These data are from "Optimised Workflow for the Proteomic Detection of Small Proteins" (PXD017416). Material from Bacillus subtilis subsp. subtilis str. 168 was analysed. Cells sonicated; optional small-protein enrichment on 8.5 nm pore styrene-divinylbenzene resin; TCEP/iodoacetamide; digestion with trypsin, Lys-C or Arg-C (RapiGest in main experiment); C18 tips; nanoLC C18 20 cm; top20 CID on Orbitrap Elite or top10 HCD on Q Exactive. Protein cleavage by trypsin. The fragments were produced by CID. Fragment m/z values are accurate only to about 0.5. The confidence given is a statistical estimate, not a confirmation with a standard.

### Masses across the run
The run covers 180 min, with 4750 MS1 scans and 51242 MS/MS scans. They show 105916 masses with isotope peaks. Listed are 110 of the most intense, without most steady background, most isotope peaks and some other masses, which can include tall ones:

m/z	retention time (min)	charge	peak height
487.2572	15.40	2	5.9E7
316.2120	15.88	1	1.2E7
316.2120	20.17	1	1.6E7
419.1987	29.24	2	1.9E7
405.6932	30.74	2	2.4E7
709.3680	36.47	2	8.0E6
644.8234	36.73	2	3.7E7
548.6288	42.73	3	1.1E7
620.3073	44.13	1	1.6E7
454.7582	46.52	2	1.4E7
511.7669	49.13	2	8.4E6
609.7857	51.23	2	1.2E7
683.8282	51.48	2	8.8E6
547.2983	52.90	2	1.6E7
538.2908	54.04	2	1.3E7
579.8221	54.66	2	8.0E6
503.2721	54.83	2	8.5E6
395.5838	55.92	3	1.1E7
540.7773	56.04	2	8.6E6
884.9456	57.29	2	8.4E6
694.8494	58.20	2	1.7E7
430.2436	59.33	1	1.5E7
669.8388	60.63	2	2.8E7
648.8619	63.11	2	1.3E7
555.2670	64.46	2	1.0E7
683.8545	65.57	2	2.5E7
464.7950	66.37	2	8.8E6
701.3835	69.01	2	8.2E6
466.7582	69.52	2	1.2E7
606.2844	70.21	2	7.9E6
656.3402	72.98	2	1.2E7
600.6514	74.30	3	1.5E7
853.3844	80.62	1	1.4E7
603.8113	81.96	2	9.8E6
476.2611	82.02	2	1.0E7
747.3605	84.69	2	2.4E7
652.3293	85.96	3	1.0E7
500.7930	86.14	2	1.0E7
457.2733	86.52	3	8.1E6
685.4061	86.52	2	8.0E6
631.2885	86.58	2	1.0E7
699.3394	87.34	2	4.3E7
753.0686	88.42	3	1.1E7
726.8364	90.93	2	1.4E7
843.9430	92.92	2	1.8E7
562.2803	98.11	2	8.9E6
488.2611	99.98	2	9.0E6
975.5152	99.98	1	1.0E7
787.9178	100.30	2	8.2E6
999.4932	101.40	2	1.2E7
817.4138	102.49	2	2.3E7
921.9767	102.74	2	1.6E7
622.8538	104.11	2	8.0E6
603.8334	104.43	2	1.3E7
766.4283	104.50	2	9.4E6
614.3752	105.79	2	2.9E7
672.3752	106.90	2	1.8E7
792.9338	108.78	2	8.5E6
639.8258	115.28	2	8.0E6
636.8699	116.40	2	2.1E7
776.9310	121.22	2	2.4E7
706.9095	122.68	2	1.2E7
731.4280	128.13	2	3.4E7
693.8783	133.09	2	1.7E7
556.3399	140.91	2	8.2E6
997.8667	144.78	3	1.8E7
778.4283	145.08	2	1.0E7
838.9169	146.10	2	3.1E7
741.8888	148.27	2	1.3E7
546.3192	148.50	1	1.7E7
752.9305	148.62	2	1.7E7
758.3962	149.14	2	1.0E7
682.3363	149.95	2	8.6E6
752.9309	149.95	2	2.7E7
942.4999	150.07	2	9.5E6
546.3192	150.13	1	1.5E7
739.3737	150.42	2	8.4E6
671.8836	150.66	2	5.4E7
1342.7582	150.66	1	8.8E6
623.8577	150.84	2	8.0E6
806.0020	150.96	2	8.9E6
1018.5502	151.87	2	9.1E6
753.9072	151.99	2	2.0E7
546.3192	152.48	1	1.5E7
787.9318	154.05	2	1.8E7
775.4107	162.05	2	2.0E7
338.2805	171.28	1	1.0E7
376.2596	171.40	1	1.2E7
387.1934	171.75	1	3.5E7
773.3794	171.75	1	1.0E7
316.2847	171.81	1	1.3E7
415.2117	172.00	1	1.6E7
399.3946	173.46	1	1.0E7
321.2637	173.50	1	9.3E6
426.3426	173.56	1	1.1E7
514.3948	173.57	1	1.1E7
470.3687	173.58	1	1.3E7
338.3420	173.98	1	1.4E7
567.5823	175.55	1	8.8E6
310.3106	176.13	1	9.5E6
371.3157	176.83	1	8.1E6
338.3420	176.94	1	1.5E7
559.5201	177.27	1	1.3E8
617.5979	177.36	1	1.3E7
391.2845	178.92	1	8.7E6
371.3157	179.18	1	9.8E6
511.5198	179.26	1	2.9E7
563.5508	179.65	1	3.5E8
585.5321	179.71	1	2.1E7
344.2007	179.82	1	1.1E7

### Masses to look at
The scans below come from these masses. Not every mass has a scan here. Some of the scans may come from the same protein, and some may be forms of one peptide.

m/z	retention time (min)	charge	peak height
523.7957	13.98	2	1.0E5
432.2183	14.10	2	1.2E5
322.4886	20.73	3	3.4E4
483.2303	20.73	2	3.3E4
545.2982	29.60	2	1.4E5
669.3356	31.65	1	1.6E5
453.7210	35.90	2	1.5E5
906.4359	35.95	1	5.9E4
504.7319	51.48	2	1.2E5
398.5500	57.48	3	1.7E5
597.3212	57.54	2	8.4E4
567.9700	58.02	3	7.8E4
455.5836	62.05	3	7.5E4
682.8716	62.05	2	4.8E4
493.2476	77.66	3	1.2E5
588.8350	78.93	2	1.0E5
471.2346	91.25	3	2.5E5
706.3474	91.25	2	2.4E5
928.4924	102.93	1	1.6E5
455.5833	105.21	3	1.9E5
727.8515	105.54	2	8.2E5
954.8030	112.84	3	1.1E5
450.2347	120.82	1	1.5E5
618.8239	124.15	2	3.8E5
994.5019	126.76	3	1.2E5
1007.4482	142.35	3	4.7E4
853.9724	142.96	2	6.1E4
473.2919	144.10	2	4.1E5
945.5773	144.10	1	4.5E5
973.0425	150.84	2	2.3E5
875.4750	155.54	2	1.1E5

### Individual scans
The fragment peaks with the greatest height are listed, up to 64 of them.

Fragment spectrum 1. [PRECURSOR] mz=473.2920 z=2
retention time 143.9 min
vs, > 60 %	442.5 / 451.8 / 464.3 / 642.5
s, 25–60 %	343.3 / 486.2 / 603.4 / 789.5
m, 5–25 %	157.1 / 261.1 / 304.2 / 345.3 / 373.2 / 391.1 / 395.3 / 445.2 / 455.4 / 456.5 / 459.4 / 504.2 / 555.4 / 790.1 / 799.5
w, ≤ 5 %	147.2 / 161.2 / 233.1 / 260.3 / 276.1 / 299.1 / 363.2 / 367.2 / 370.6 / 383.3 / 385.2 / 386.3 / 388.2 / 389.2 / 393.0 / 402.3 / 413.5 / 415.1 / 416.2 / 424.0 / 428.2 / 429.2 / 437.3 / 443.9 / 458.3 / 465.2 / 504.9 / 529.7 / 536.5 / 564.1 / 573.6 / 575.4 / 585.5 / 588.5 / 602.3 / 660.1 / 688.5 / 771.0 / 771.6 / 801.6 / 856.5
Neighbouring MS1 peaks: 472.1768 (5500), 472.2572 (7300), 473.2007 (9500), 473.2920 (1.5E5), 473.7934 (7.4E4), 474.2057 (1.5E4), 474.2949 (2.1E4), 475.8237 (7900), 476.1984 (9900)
Proposed sequence: [+43.0058]-LFSIVPVK
Chance of being right: 0.90
Runners-up: none in contention
Fragment annotation: 464.3 [p-H2O²⁺]; 442.5 [y4]; 642.5 [y6]; 789.5 [y7]; 343.3 [y3]; 603.4 [b5]; 486.2 [b4-H2O]; 555.4 [y5]; 304.2 [b2]; 504.2 [b4]; 391.1 [b3]; 373.2 [b3-H2O]; 157.1 [b1]; 395.3 [y7²⁺]; 799.5 [b7]; 575.4 [a5]; 147.2 [y1]; 363.2 [a3]

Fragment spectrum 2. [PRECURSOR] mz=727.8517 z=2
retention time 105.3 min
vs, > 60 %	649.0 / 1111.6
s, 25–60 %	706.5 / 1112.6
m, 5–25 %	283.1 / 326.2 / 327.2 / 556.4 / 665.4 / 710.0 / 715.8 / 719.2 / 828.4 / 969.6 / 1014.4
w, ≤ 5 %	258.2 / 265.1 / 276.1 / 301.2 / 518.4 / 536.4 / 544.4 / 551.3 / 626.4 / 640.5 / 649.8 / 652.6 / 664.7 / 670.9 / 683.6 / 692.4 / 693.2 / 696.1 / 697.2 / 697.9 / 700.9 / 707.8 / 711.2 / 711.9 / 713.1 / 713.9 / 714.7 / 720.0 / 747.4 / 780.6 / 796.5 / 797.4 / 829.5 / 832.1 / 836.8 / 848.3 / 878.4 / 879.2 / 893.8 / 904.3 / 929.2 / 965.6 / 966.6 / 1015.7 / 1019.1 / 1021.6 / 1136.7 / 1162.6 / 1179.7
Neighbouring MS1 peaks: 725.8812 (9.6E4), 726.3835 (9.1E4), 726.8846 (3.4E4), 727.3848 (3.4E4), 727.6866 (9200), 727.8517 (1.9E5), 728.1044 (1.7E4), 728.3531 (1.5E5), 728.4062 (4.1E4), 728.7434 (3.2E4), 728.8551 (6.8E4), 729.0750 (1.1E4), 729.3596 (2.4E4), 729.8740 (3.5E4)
Proposed sequence: [+43.0058]-DGKPWYFLEEK
Chance of being right: 0.80
Runners-up: none in contention
Fragment annotation: 1111.6 [y8]; 649.0 [y10²⁺]; 1112.6 [y8+i]; 556.4 [y8²⁺]; 828.4 [y6]; 326.2 [b3-H2O]; 1014.4 [y7]; 665.4 [y5]; 1162.6 [b9-NH3]; 1179.7 [b9]; 276.1 [y2]; 829.5 [y6+i]

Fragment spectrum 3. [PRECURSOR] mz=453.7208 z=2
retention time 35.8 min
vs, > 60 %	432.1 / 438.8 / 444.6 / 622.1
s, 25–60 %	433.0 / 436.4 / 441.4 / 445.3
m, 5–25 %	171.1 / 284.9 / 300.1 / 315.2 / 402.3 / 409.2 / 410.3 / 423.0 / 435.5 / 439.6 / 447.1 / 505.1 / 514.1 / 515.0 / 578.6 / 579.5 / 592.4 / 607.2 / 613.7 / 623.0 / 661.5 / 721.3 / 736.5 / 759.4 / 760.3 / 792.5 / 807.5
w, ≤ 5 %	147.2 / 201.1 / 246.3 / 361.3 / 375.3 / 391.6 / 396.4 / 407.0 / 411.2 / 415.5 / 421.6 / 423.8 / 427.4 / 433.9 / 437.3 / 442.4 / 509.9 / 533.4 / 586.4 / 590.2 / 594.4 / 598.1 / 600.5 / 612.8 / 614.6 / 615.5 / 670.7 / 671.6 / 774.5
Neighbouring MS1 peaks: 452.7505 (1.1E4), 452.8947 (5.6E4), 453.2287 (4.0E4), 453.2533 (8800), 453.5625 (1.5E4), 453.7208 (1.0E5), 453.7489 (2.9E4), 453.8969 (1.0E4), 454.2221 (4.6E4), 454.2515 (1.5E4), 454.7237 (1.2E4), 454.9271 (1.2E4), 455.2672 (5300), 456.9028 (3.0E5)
Proposed sequence: [+43.0058]-AAESGMAVK
Chance of being right: 0.90
Runners-up: none in contention
Fragment annotation: 444.6 [p-H2O²⁺]; 760.3 [b8]; 592.4 [y6]; 792.5 [y8]; 721.3 [y7]; 402.3 [b4]; 315.2 [b3]; 147.2 [y1]; 246.3 [y2]; 590.2 [b6]

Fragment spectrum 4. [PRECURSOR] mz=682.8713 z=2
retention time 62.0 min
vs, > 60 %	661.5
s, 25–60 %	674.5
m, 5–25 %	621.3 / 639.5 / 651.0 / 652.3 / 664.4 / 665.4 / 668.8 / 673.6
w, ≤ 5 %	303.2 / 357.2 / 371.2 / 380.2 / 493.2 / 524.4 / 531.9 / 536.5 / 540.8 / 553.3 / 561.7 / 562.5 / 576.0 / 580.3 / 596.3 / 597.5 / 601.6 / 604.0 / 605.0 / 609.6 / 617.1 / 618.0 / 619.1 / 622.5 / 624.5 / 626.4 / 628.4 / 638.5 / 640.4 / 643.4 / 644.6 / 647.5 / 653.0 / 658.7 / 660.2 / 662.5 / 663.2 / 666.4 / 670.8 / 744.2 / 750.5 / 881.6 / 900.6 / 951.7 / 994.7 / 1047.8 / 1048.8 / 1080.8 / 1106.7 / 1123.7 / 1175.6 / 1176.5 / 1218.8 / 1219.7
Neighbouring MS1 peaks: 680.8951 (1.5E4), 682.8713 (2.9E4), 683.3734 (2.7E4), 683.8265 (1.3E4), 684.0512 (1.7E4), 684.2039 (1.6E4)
Proposed sequence: IQELMERFK[+43.0058]K
Chance of being right: 0.85
Runners-up: none in contention
Fragment annotation: 673.6 [p-H2O²⁺]; 524.4 [b8²⁺]; 1123.7 [y8]; 1218.8 [b9]; 626.4 [y9²⁺]; 750.5 [y5]; 900.6 [b7]; 994.7 [y7]; 597.5 [b5-H2O]; 371.2 [b3]; 1219.7 [b9+i]

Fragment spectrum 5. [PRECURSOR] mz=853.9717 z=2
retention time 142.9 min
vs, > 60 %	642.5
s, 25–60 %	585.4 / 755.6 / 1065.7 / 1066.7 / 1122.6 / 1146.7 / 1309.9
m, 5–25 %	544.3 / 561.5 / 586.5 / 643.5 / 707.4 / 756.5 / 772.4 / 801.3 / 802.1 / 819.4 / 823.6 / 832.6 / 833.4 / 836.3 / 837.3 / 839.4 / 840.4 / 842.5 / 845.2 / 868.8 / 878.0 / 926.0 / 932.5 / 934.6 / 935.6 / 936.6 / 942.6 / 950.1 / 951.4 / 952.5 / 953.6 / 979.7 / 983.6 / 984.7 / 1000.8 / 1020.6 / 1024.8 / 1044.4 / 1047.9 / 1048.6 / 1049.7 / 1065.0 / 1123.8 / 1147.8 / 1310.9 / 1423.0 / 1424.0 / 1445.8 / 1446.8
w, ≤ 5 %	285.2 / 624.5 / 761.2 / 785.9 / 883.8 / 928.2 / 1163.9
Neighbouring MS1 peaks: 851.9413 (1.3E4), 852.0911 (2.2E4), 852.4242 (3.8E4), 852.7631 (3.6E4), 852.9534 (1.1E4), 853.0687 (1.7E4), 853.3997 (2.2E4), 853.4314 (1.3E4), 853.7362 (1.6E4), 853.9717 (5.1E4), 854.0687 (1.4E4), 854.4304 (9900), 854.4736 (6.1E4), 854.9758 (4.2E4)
Proposed sequence: ANVLYYDIIGPLIDK
Chance of being right: 0.99
Runners-up: none in contention
Fragment annotation: 642.5 [y6]; 1065.7 [b9]; 585.4 [y5]; 1146.7 [y10]; 1066.7 [b9+i]; 755.6 [y7]; 1122.6 [b10]; 1309.9 [y11]; 643.5 [y6+i]; 983.6 [y9]; 1147.8 [y10+i]; 1048.6 [b9-NH3]; 1310.9 [y11+i]; 1445.8 [b13]; 952.5 [b8]; 953.6 [b8+i]; 984.7 [y9+i]; 707.4 [b6-NH3]; 1049.7 [b9-NH3+i]; 756.5 [y7+i]; 839.4 [b7]; 1446.8 [b13+i]; 561.5 [b5]; 544.3 [b5-NH3]; 935.6 [b8-NH3]; 586.5 [y5+i]; 868.8 [y8]; 934.6 [b8-H2O]; 845.2 [p-H2O²⁺]; 285.2 [b3]; 624.5 [y6-H2O]

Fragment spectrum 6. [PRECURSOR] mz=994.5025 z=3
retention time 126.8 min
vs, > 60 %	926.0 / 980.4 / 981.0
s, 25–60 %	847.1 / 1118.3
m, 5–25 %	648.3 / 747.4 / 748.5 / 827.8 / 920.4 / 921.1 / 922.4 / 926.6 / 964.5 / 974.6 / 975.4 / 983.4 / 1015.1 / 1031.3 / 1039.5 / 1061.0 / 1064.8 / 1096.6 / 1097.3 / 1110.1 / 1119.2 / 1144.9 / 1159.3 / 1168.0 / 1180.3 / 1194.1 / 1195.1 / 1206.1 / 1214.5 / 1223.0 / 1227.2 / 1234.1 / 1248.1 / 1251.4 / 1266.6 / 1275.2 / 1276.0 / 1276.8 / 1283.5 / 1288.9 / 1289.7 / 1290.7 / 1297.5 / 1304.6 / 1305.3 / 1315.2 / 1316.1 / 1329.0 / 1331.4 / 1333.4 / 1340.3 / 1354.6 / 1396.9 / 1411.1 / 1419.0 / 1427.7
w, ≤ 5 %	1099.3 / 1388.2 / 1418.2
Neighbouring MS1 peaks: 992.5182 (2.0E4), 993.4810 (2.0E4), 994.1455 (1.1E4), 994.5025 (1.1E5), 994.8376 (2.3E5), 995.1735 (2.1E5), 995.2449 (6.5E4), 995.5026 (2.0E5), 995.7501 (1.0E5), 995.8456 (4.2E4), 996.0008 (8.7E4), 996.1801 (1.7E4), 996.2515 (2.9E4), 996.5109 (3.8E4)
Proposed sequence: [+43.0058]-YPAYGNLVPRDIATREIFDVC[+57.0215]VNQK
Chance of being right: 0.85
Runners-up: none in contention
Fragment annotation: 926.0 [y24³⁺]; 1118.3 [b19²⁺]; 847.1 [y14²⁺]; 747.4 [y6]; 1289.7 [b11]; 1223.0 [y21²⁺]; 1297.5 [b22²⁺]; 1354.6 [b23²⁺]; 1251.4 [y10]; 1248.1 [b21²⁺]; 1290.7 [b11+i]; 1194.1 [y20²⁺]; 648.3 [y5]; 748.5 [y6+i]; 1388.2 [y24²⁺]; 1418.2 [b24²⁺]

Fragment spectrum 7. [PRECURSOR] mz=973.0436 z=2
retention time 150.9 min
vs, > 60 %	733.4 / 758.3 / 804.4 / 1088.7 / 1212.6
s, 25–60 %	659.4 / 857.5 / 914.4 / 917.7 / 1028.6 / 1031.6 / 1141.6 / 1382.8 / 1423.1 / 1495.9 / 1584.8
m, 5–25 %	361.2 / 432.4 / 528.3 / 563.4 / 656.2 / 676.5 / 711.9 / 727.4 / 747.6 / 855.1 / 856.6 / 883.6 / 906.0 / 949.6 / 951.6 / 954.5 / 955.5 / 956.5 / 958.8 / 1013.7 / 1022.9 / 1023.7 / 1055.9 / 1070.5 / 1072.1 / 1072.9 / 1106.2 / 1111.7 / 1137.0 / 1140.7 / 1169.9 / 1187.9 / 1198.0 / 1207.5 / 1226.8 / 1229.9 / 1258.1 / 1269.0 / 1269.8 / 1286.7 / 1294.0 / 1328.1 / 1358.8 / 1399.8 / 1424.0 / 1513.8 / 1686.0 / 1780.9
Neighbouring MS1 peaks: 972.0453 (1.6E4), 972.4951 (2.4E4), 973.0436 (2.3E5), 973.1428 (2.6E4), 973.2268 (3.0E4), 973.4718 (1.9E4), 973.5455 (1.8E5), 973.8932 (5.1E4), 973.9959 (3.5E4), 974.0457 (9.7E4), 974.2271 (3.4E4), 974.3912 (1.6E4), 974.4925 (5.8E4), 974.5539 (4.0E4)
Proposed sequence: [+43.0058]-SQSSIIVVGGGLAGLMATIK
Chance of being right: 0.90
Runners-up: none in contention
Fragment annotation: 733.4 [y7]; 1088.7 [y12]; 1212.6 [b13]; 804.4 [y8]; 758.3 [b7]; 857.5 [b8]; 1141.6 [b12]; 1031.6 [y11]; 1584.8 [b17]; 914.4 [b9]; 1028.6 [b11]; 659.4 [b6]; 917.7 [y9]; 1382.8 [b15]; 1495.9 [y16-NH3 or b16-H2O]; 1513.8 [b16]; 676.5 [y6]; 1286.7 [y14]; 528.3 [b5-H2O]; 1780.9 [b19-H2O]; 563.4 [y5]; 954.5 [b10-NH3]; 1070.5 [y12-H2O]; 1399.8 [y15]; 1269.8 [b14 or y14-NH3]; 1187.9 [y13]; 955.5 [b10-NH3+i]; 1686.0 [b18]; 432.4 [y4]; 361.2 [y3]

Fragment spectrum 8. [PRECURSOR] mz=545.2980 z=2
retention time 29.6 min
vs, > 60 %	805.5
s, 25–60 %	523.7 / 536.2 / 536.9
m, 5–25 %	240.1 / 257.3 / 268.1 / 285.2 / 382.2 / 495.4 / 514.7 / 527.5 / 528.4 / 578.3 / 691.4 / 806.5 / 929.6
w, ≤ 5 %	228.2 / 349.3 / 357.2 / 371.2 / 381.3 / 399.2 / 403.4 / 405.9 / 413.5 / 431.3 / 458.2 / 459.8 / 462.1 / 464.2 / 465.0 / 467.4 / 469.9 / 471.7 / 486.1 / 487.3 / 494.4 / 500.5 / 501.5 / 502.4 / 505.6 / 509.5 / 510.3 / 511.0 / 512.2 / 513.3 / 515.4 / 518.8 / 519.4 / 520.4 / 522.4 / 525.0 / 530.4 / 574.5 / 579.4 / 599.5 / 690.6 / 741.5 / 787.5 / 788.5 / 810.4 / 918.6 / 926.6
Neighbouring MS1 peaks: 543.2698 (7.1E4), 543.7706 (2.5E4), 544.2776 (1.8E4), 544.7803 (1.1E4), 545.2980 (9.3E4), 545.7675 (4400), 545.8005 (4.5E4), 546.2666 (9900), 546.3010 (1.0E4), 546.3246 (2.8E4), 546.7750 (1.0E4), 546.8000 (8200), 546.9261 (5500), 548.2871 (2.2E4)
Proposed sequence: K[+43.0058]ININDTTK
Chance of being right: 0.55
Runners-up: [+43.0058]-KININDTTK, probability 0.35
Too few site-determining ions to place the modification firmly.
Fragment annotation (first sequence): 805.5 [y7]; 536.2 [p-H2O²⁺]; 578.3 [y5]; 691.4 [y6]; 268.1 [b2-NH3]; 382.2 [b3-NH3]; 806.5 [y7+i]; 495.4 [b4-NH3]; 285.2 [b2]; 257.3 [a2]; 512.2 [b4]; 459.8 [y8²⁺]; 464.2 [y4]; 788.5 [y7-NH3]; 399.2 [b3]; 403.4 [y7²⁺]; 349.3 [y3]; 741.5 [b6]; 918.6 [y8]; 579.4 [y5+i]; 371.2 [a3]

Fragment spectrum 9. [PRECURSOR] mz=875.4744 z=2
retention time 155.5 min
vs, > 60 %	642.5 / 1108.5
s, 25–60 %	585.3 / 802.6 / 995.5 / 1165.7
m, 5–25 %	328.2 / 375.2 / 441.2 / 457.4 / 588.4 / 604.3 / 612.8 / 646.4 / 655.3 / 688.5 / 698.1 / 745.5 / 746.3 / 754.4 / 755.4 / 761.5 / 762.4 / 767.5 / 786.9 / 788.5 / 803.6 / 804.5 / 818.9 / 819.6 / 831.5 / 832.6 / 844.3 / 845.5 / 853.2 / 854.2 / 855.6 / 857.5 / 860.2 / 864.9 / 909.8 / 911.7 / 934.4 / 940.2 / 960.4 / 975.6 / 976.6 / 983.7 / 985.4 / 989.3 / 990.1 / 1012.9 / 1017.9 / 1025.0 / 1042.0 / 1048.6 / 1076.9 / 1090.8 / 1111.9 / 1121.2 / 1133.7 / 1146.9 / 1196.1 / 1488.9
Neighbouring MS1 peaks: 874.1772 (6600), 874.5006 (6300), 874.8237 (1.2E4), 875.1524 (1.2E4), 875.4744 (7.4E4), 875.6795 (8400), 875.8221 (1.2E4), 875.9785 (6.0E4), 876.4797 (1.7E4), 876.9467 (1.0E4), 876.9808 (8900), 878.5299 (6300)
Compared with scan 5, the neutral mass is about 43.01 Da heavier. Recurring here: scan 5's y5, y6, y7, y9 and y10. Moved by the same mass: scan 5's b3 to 328.2, b5 to 604.3, b8 to 995.5, b9 to 1108.5, b10 to 1165.7.
Proposed sequence: [+43.0058]-ANVLYYDIIGPLIDK
Chance of being right: 0.90
Runners-up: none in contention
Fragment annotation: 642.5 [y6]; 1108.5 [b9]; 585.3 [y5]; 1165.7 [b10]; 995.5 [b8]; 755.4 [y7]; 604.3 [b5]; 1488.9 [b13]; 655.3 [y11²⁺]; 1146.9 [y10]; 375.2 [y3]; 441.2 [b4]; 328.2 [b3]; 767.5 [b6]; 1090.8 [b9-H2O]; 761.5 [y13²⁺]; 983.7 [y9]

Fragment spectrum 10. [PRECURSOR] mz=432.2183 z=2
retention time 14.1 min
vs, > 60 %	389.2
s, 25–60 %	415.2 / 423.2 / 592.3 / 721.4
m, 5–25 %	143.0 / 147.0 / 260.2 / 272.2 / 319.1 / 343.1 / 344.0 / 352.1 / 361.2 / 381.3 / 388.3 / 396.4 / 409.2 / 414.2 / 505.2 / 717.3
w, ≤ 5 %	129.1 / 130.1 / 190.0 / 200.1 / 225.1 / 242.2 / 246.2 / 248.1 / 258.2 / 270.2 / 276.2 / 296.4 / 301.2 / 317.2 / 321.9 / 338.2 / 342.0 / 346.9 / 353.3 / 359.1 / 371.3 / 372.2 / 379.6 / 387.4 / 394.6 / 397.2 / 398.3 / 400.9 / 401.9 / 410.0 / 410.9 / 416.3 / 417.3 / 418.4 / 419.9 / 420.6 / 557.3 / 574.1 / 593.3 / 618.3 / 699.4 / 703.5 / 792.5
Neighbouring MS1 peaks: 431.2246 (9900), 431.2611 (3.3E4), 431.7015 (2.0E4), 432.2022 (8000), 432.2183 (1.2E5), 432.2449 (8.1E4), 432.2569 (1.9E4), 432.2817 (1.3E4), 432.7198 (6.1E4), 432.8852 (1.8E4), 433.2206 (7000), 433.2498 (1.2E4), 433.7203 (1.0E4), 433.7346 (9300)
Against scan 3, the neutral mass is about 43.00 Da lighter. Shared peaks include scan 3's y1, y2, y6 and y7. Shifted by that mass: scan 3's b3 to 272.2, b4 to 359.1, b8 to 717.3.
Proposed sequence: AAESGMAVK
Chance of being right: 0.99
Runners-up: none in contention
Fragment annotation: 423.2 [p-H2O²⁺]; 721.4 [y7]; 592.3 [y6]; 505.2 [y5]; 143.0 [b2]; 361.2 [y7²⁺]; 147.0 [y1]; 717.3 [b8]; 272.2 [b3]; 317.2 [y3]; 593.3 [y6+i]; 359.1 [b4]; 129.1 [y1-H2O]; 246.2 [y2]

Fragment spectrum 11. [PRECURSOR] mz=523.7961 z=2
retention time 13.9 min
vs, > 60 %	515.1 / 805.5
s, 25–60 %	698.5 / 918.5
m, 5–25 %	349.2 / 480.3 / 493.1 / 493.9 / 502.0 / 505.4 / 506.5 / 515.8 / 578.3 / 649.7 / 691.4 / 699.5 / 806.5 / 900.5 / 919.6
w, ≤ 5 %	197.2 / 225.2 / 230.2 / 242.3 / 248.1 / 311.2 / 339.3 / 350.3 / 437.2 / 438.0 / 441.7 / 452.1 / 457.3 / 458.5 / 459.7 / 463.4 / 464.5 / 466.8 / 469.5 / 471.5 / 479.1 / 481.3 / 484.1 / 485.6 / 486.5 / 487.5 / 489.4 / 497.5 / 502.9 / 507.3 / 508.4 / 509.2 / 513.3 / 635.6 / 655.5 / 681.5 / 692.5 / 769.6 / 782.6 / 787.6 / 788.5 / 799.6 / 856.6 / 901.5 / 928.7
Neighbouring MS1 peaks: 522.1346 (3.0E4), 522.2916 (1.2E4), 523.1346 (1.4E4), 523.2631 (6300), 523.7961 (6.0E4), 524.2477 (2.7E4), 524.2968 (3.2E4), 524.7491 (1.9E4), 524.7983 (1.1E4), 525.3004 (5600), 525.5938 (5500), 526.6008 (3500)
Proposed sequence: KININDTTK
Chance of being right: 0.99
Runners-up: none in contention
Fragment annotation: 515.1 [p-H2O²⁺]; 805.5 [y7]; 918.5 [y8]; 698.5 [b6]; 349.2 [y3]; 806.5 [y7+i]; 919.6 [y8+i]; 578.3 [y5]; 691.4 [y6]; 900.5 [b8]; 699.5 [b6+i]; 469.5 [b4]; 799.6 [b7]; 248.1 [y2]; 788.5 [y7-NH3]; 350.3 [y3+i]; 339.3 [b3-NH3]; 692.5 [y6+i]; 225.2 [b2-NH3]; 230.2 [y2-H2O]; 242.3 [b2]

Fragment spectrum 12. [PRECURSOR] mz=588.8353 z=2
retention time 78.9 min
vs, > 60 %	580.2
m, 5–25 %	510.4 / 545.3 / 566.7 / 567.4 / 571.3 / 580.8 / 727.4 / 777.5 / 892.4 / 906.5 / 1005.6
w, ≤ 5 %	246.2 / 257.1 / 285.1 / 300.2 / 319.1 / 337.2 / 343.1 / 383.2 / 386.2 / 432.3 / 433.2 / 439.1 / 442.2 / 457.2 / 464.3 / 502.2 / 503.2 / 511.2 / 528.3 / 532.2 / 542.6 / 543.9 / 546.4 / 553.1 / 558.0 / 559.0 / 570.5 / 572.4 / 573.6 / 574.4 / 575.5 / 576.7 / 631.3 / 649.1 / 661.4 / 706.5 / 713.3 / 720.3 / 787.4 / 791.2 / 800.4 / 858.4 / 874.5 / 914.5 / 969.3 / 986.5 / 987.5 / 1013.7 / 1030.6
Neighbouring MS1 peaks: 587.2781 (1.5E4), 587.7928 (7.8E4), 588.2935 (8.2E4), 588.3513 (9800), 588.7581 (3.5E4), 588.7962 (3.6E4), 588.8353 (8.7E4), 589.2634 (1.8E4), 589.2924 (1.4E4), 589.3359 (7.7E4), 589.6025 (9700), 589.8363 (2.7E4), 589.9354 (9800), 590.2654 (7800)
Proposed sequence: [+43.0058]-KVEAIEFAVK
Chance of being right: 0.85
Runners-up: none in contention
Fragment annotation: 580.2 [p-H2O²⁺]; 567.4 [b5-NH3]; 777.5 [y7]; 1005.6 [y9]; 906.5 [y8]; 706.5 [y6]; 987.5 [y9-H2O]; 464.3 [y4]

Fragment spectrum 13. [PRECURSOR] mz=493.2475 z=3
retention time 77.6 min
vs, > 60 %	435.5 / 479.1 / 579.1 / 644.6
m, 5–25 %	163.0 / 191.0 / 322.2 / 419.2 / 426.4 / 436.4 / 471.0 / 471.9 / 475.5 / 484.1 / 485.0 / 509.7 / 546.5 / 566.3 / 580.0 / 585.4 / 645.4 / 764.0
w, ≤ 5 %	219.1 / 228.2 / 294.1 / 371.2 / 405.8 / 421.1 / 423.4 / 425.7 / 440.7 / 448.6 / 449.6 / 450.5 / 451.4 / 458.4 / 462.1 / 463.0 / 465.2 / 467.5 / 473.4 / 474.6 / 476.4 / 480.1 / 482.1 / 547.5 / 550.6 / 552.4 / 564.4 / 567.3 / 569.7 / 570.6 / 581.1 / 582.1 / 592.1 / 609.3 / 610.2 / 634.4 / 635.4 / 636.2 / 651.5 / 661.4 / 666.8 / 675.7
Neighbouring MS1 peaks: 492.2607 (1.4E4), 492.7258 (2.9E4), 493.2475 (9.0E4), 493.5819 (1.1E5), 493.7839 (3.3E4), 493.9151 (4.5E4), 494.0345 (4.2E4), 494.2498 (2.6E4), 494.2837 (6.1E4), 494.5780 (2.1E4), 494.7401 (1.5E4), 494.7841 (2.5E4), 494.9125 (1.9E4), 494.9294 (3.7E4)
Proposed sequence: none found

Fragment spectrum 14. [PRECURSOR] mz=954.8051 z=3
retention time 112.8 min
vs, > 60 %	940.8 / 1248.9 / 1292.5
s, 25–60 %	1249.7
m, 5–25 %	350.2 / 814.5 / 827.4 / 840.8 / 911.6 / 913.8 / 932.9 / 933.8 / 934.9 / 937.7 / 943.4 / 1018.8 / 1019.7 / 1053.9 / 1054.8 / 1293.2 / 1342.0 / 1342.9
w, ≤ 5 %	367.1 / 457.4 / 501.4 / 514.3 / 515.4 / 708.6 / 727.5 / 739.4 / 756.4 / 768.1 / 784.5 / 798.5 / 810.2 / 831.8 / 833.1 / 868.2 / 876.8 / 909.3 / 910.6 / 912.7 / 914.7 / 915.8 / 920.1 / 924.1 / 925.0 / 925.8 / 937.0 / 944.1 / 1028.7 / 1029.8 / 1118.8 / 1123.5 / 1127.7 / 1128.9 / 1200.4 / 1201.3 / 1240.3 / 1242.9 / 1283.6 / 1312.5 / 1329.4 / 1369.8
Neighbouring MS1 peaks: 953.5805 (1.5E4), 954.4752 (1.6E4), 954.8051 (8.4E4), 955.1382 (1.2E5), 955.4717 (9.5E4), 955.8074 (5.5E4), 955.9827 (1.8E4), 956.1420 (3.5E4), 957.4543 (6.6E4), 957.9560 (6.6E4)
Proposed sequence: [+43.0058]-HVSPYEAPEFEYQDVDVSLITPRK
Chance of being right: 0.85
Runners-up: none in contention
Fragment annotation: 1248.9 [y21²⁺]; 1292.5 [y22²⁺]; 1342.0 [y23²⁺]; 1018.8 [y17²⁺]; 1053.9 [y18²⁺]; 827.4 [b7]; 814.5 [y7]; 501.4 [y4]; 1028.7 [y9]; 756.4 [b6]; 727.5 [y6]; 1118.8 [y19²⁺]; 367.1 [b3]; 1029.8 [y9+i]; 1127.7 [y10]; 1242.9 [y11]

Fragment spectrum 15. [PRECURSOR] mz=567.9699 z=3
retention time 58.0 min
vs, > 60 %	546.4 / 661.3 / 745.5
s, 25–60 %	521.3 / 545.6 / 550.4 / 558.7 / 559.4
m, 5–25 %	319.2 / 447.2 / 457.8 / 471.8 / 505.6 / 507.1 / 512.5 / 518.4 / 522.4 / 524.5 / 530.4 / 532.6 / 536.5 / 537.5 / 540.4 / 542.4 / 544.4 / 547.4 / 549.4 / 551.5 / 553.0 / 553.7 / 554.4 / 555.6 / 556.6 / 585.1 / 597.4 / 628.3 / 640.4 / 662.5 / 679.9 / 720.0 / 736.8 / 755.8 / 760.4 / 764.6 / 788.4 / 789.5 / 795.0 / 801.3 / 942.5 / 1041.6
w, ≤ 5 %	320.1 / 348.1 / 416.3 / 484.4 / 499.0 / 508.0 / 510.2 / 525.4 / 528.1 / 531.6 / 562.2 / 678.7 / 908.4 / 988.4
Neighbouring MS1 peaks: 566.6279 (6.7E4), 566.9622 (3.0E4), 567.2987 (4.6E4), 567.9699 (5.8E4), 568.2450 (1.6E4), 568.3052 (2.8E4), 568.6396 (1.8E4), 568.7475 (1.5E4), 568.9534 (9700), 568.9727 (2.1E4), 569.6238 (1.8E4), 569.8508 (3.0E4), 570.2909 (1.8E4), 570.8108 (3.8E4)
Proposed sequence: IVDRIGC[+57.0215]QVVDVSNK
Chance of being right: 0.99
Runners-up: none in contention
Fragment annotation: 745.5 [y13²⁺]; 661.3 [y6]; 521.3 [b9²⁺]; 471.8 [b8²⁺]; 795.0 [y14²⁺]; 512.5 [b9-H2O²⁺]; 760.4 [y7]; 942.5 [b8]; 447.2 [y4]; 544.4 [y10-H2O²⁺ or y5-H2O]; 628.3 [b11²⁺]; 1041.6 [b9]; 597.4 [b5]; 662.5 [y6+i]; 484.4 [b4]; 348.1 [y3]

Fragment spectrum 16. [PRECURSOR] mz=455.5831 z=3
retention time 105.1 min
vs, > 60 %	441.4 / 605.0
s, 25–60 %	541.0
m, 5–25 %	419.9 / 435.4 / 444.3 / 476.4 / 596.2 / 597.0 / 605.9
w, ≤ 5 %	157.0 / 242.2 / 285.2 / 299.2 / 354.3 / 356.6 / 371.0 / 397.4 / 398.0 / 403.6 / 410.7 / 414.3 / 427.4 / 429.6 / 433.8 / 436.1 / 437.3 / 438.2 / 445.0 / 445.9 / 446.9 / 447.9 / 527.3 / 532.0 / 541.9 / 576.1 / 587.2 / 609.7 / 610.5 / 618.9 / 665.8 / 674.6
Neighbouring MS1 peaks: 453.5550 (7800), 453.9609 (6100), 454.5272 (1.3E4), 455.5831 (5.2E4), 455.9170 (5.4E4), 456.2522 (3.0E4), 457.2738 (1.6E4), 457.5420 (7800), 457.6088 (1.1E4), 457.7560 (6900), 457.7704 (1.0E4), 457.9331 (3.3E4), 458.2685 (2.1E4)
Proposed sequence: [+43.0058]-IQELMERFKK
Chance of being right: 0.85
Runners-up: none in contention
Fragment annotation: 605.0 [y9²⁺]; 541.0 [y8²⁺]; 596.2 [y9-H2O²⁺ or y9-NH3²⁺]; 476.4 [y7²⁺]; 419.9 [y6²⁺]; 532.0 [y8-H2O²⁺]; 157.0 [b1]; 403.6 [y9³⁺]

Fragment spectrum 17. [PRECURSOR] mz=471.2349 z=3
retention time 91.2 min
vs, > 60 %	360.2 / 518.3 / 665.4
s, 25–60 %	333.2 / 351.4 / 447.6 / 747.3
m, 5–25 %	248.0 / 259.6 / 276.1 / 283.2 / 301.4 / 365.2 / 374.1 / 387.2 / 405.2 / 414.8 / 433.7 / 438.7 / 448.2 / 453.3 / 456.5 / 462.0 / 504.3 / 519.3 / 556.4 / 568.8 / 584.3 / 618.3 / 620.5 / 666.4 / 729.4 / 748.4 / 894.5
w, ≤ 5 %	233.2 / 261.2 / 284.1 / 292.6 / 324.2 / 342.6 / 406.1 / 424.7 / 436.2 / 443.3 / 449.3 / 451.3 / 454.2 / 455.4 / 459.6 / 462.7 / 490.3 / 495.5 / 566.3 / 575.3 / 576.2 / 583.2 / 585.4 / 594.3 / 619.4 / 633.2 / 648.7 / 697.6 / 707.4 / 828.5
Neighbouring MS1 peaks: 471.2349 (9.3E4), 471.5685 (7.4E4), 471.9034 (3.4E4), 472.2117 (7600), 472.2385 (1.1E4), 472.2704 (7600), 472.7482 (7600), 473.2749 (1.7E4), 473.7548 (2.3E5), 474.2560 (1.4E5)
Proposed sequence: DGKPWYFLEEK
Chance of being right: 0.99
Runners-up: none in contention
Fragment annotation: 665.4 [y5]; 518.3 [y4]; 747.3 [b6]; 333.2 [y5²⁺]; 447.6 [b7²⁺]; 584.3 [b5]; 405.2 [y3]; 374.1 [b6²⁺]; 414.8 [y6²⁺]; 387.2 [y3-H2O]; 894.5 [b7]; 666.4 [y5+i]; 556.4 [y8²⁺]; 748.4 [b6+i]; 519.3 [y4+i]; 283.2 [b3-H2O]; 438.7 [b7-H2O²⁺]; 259.6 [y4²⁺]; 504.3 [b8²⁺]; 276.1 [y2]; 568.8 [b9²⁺]; 620.5 [y9²⁺]; 828.5 [y6]; 566.3 [b5-H2O]; 585.4 [b5+i]; 406.1 [y3+i]

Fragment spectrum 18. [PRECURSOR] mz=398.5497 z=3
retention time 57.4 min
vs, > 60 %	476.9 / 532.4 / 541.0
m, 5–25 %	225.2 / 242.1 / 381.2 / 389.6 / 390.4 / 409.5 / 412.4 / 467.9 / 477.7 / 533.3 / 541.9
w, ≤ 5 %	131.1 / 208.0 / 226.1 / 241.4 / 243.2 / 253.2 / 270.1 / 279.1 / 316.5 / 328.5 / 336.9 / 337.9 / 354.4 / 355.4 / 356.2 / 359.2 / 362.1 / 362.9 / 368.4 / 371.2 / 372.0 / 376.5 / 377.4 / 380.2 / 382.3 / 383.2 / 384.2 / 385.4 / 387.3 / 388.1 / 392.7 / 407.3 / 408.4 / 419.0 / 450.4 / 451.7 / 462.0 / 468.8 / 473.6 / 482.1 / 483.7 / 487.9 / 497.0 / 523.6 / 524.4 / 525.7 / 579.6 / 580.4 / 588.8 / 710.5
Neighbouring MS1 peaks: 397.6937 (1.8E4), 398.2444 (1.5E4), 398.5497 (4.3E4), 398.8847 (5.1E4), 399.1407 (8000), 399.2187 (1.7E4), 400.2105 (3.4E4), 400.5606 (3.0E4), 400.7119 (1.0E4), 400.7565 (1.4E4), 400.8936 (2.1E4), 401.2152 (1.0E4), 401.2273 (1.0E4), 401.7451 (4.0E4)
Proposed sequence: IQELMERFK
Chance of being right: 0.99
Runners-up: none in contention
Fragment annotation: 476.9 [y7²⁺]; 541.0 [y8²⁺]; 467.9 [y7-H2O²⁺]; 242.1 [b2]; 412.4 [y6²⁺]; 225.2 [b2-NH3]; 371.2 [b3]

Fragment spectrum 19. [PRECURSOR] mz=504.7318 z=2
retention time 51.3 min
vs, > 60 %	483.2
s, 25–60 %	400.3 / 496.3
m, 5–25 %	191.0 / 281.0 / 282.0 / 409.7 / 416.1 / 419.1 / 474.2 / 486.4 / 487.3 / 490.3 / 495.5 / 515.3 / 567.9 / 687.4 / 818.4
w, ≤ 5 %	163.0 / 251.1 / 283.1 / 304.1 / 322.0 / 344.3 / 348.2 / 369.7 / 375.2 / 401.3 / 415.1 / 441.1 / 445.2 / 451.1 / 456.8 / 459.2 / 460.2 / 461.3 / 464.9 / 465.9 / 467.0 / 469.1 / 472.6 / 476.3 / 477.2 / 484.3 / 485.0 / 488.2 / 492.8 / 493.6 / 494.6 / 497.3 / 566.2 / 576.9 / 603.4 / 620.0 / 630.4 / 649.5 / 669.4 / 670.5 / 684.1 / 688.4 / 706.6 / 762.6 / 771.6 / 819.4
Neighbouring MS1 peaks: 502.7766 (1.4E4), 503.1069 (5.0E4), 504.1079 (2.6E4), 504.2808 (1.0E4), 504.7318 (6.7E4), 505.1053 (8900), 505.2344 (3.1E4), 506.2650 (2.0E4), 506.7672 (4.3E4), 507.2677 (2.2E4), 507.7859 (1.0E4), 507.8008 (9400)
Proposed sequence: [+43.0058]-FMGDDPRK
Chance of being right: 0.85
Runners-up: none in contention
Fragment annotation: 400.3 [y3]; 687.4 [y6]; 495.5 [p-H2O²⁺]; 409.7 [y7²⁺]; 818.4 [y7]; 515.3 [y4]; 163.0 [a1]; 304.1 [b2-H2O]; 630.4 [y5]; 688.4 [y6+i]; 819.4 [y7+i]; 669.4 [y6-H2O]; 401.3 [y3+i]

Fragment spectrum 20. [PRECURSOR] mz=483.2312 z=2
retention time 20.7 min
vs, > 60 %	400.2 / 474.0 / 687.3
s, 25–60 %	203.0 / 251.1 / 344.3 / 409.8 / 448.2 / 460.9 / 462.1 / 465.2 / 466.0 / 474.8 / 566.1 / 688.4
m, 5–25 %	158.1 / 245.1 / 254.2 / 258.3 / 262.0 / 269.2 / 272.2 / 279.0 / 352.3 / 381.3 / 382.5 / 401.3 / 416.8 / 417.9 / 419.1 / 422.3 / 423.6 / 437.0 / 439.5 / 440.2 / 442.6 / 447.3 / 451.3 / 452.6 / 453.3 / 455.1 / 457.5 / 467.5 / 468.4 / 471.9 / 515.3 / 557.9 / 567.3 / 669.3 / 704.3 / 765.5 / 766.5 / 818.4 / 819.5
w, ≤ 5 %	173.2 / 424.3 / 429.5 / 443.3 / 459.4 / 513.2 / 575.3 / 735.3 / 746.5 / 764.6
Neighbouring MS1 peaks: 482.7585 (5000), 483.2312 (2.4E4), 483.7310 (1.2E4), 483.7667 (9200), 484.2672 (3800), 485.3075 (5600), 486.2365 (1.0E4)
Compared with scan 19, the neutral mass is about 43.00 Da lighter. The peaks in common include that scan's y3, y4, y6, y7 and y7²⁺.
Proposed sequence: FMGDDPRK
Chance of being right: 0.90
Runners-up: none in contention
Fragment annotation: 687.3 [y6]; 400.2 [y3]; 474.0 [p-H2O²⁺]; 251.1 [a2]; 409.8 [y7²⁺]; 566.1 [b5]; 344.3 [y6²⁺]; 688.4 [y6+i]; 818.4 [y7]; 451.3 [b4]; 279.0 [b2]; 401.3 [y3+i]; 515.3 [y4]; 258.3 [y4²⁺]; 669.3 [y6-H2O]; 567.3 [b5+i]

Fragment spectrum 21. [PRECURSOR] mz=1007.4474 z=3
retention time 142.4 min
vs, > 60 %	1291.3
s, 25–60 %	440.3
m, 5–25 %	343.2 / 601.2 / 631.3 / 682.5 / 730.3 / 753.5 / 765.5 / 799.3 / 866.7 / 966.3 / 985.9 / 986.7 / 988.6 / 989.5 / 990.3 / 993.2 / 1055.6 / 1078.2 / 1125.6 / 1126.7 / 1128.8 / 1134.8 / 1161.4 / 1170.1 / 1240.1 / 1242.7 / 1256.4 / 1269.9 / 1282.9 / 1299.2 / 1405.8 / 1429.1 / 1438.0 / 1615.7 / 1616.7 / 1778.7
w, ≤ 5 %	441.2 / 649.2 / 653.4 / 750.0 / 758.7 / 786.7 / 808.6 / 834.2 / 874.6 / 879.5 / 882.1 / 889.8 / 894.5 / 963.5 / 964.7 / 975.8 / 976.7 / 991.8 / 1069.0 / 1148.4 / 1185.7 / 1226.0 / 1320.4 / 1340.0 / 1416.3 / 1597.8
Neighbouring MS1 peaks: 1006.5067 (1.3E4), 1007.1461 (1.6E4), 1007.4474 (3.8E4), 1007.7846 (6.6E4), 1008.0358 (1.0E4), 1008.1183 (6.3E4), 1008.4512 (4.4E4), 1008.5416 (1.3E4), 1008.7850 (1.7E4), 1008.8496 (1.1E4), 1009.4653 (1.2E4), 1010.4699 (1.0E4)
Proposed sequence: not identified

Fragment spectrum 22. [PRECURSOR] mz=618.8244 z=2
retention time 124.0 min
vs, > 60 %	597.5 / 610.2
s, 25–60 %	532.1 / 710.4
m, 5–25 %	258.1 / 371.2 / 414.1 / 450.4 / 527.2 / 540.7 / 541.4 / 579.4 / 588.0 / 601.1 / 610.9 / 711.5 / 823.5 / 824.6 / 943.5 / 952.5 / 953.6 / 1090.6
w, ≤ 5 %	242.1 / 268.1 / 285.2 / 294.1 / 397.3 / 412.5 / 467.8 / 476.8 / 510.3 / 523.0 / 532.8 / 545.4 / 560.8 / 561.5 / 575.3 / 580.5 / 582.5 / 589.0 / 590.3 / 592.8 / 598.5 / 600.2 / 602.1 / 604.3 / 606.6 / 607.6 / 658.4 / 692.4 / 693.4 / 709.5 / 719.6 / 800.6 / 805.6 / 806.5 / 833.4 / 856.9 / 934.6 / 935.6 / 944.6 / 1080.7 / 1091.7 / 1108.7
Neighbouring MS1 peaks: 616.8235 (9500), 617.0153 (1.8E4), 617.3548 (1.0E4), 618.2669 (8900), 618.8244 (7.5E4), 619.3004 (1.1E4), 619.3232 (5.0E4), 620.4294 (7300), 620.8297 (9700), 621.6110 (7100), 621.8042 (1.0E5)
Relative to scan 18, the neutral mass is about 43.01 Da heavier. The peaks in common include scan 18's y7²⁺ and y8²⁺. Shifted by that mass: that scan's b2 to 285.2, b3 to 414.1.
Proposed sequence: [+43.0058]-IQELMERFK
Chance of being right: 0.85
Runners-up: none in contention
Fragment annotation: 610.2 [p-H2O²⁺]; 710.4 [y5]; 532.1 [y8-H2O²⁺]; 823.5 [y6]; 952.5 [y7]; 579.4 [y4]; 414.1 [b3]; 540.7 [y8²⁺]; 450.4 [y3]; 953.6 [y7+i]; 824.6 [y6+i]; 711.5 [y5+i]; 943.5 [b7]; 1090.6 [b8]; 397.3 [b3-NH3]; 476.8 [y7²⁺]; 580.5 [y4+i]; 1080.7 [y8]; 285.2 [b2]; 510.3 [b4-NH3]; 692.4 [y5-H2O]; 944.6 [b7+i]; 658.4 [b5]; 805.6 [y6-H2O]; 294.1 [y2]; 1091.7 [b8+i]

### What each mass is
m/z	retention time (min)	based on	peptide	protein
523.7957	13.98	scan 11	KININDTTK	sdhA
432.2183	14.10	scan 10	AAESGMAVK	sdhA
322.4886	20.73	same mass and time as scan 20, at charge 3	FMGDDPRK	sdhA
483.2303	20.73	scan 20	FMGDDPRK	sdhA
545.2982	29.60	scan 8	K[+43.0058]ININDTTK (site uncertain)	sdhA
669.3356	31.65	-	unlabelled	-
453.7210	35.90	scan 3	[+43.0058]-AAESGMAVK	sdhA
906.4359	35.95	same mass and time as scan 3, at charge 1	[+43.0058]-AAESGMAVK	sdhA
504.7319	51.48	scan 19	[+43.0058]-FMGDDPRK	sdhA
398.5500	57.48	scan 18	IQELMERFK	sdhA
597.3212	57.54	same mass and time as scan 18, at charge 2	IQELMERFK	sdhA
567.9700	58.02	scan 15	IVDRIGC[+57.0215]QVVDVSNK	yqfL
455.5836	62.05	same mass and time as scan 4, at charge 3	IQELMERFK[+43.0058]K	sdhA
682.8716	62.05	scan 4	IQELMERFK[+43.0058]K	sdhA
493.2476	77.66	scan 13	unlabelled	-
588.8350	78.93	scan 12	[+43.0058]-KVEAIEFAVK	yqfL
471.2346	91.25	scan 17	DGKPWYFLEEK	sdhA
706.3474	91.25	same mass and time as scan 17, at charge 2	DGKPWYFLEEK	sdhA
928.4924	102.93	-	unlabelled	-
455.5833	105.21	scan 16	[+43.0058]-IQELMERFKK	sdhA
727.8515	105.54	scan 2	[+43.0058]-DGKPWYFLEEK (uncertain)	sdhA, if the peptide is right
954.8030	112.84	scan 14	[+43.0058]-HVSPYEAPEFEYQDVDVSLITPRK	sdhA
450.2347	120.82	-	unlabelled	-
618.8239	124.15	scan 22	[+43.0058]-IQELMERFK	sdhA
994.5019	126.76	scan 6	[+43.0058]-YPAYGNLVPRDIATREIFDVC[+57.0215]VNQK	sdhA
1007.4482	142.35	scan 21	unlabelled	-
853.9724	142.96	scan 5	ANVLYYDIIGPLIDK	yqfL
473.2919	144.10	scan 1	[+43.0058]-LFSIVPVK	sdhA
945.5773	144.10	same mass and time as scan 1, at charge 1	[+43.0058]-LFSIVPVK	sdhA
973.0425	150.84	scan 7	[+43.0058]-SQSSIIVVGGGLAGLMATIK	sdhA
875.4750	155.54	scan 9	[+43.0058]-ANVLYYDIIGPLIDK	yqfL

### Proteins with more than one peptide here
- Scans 1, 3, 4, 6, 7, 8, 10, 11, 14, 16, 17, 18, 19, 20 and 22: 10 peptides of Succinate dehydrogenase flavoprotein subunit (sdhA, P08065). These scans cover residues 2-38, 265-300, 335-342, 479-496 and 553-576 of its 586 residues. Scan 2 may belong here too.
- Scans 5, 9, 12 and 15: 3 peptides of Putative pyruvate, phosphate dikinase regulatory protein (yqfL, P54470). These scans cover residues 83-97, 123-132 and 239-253 of its 270 residues.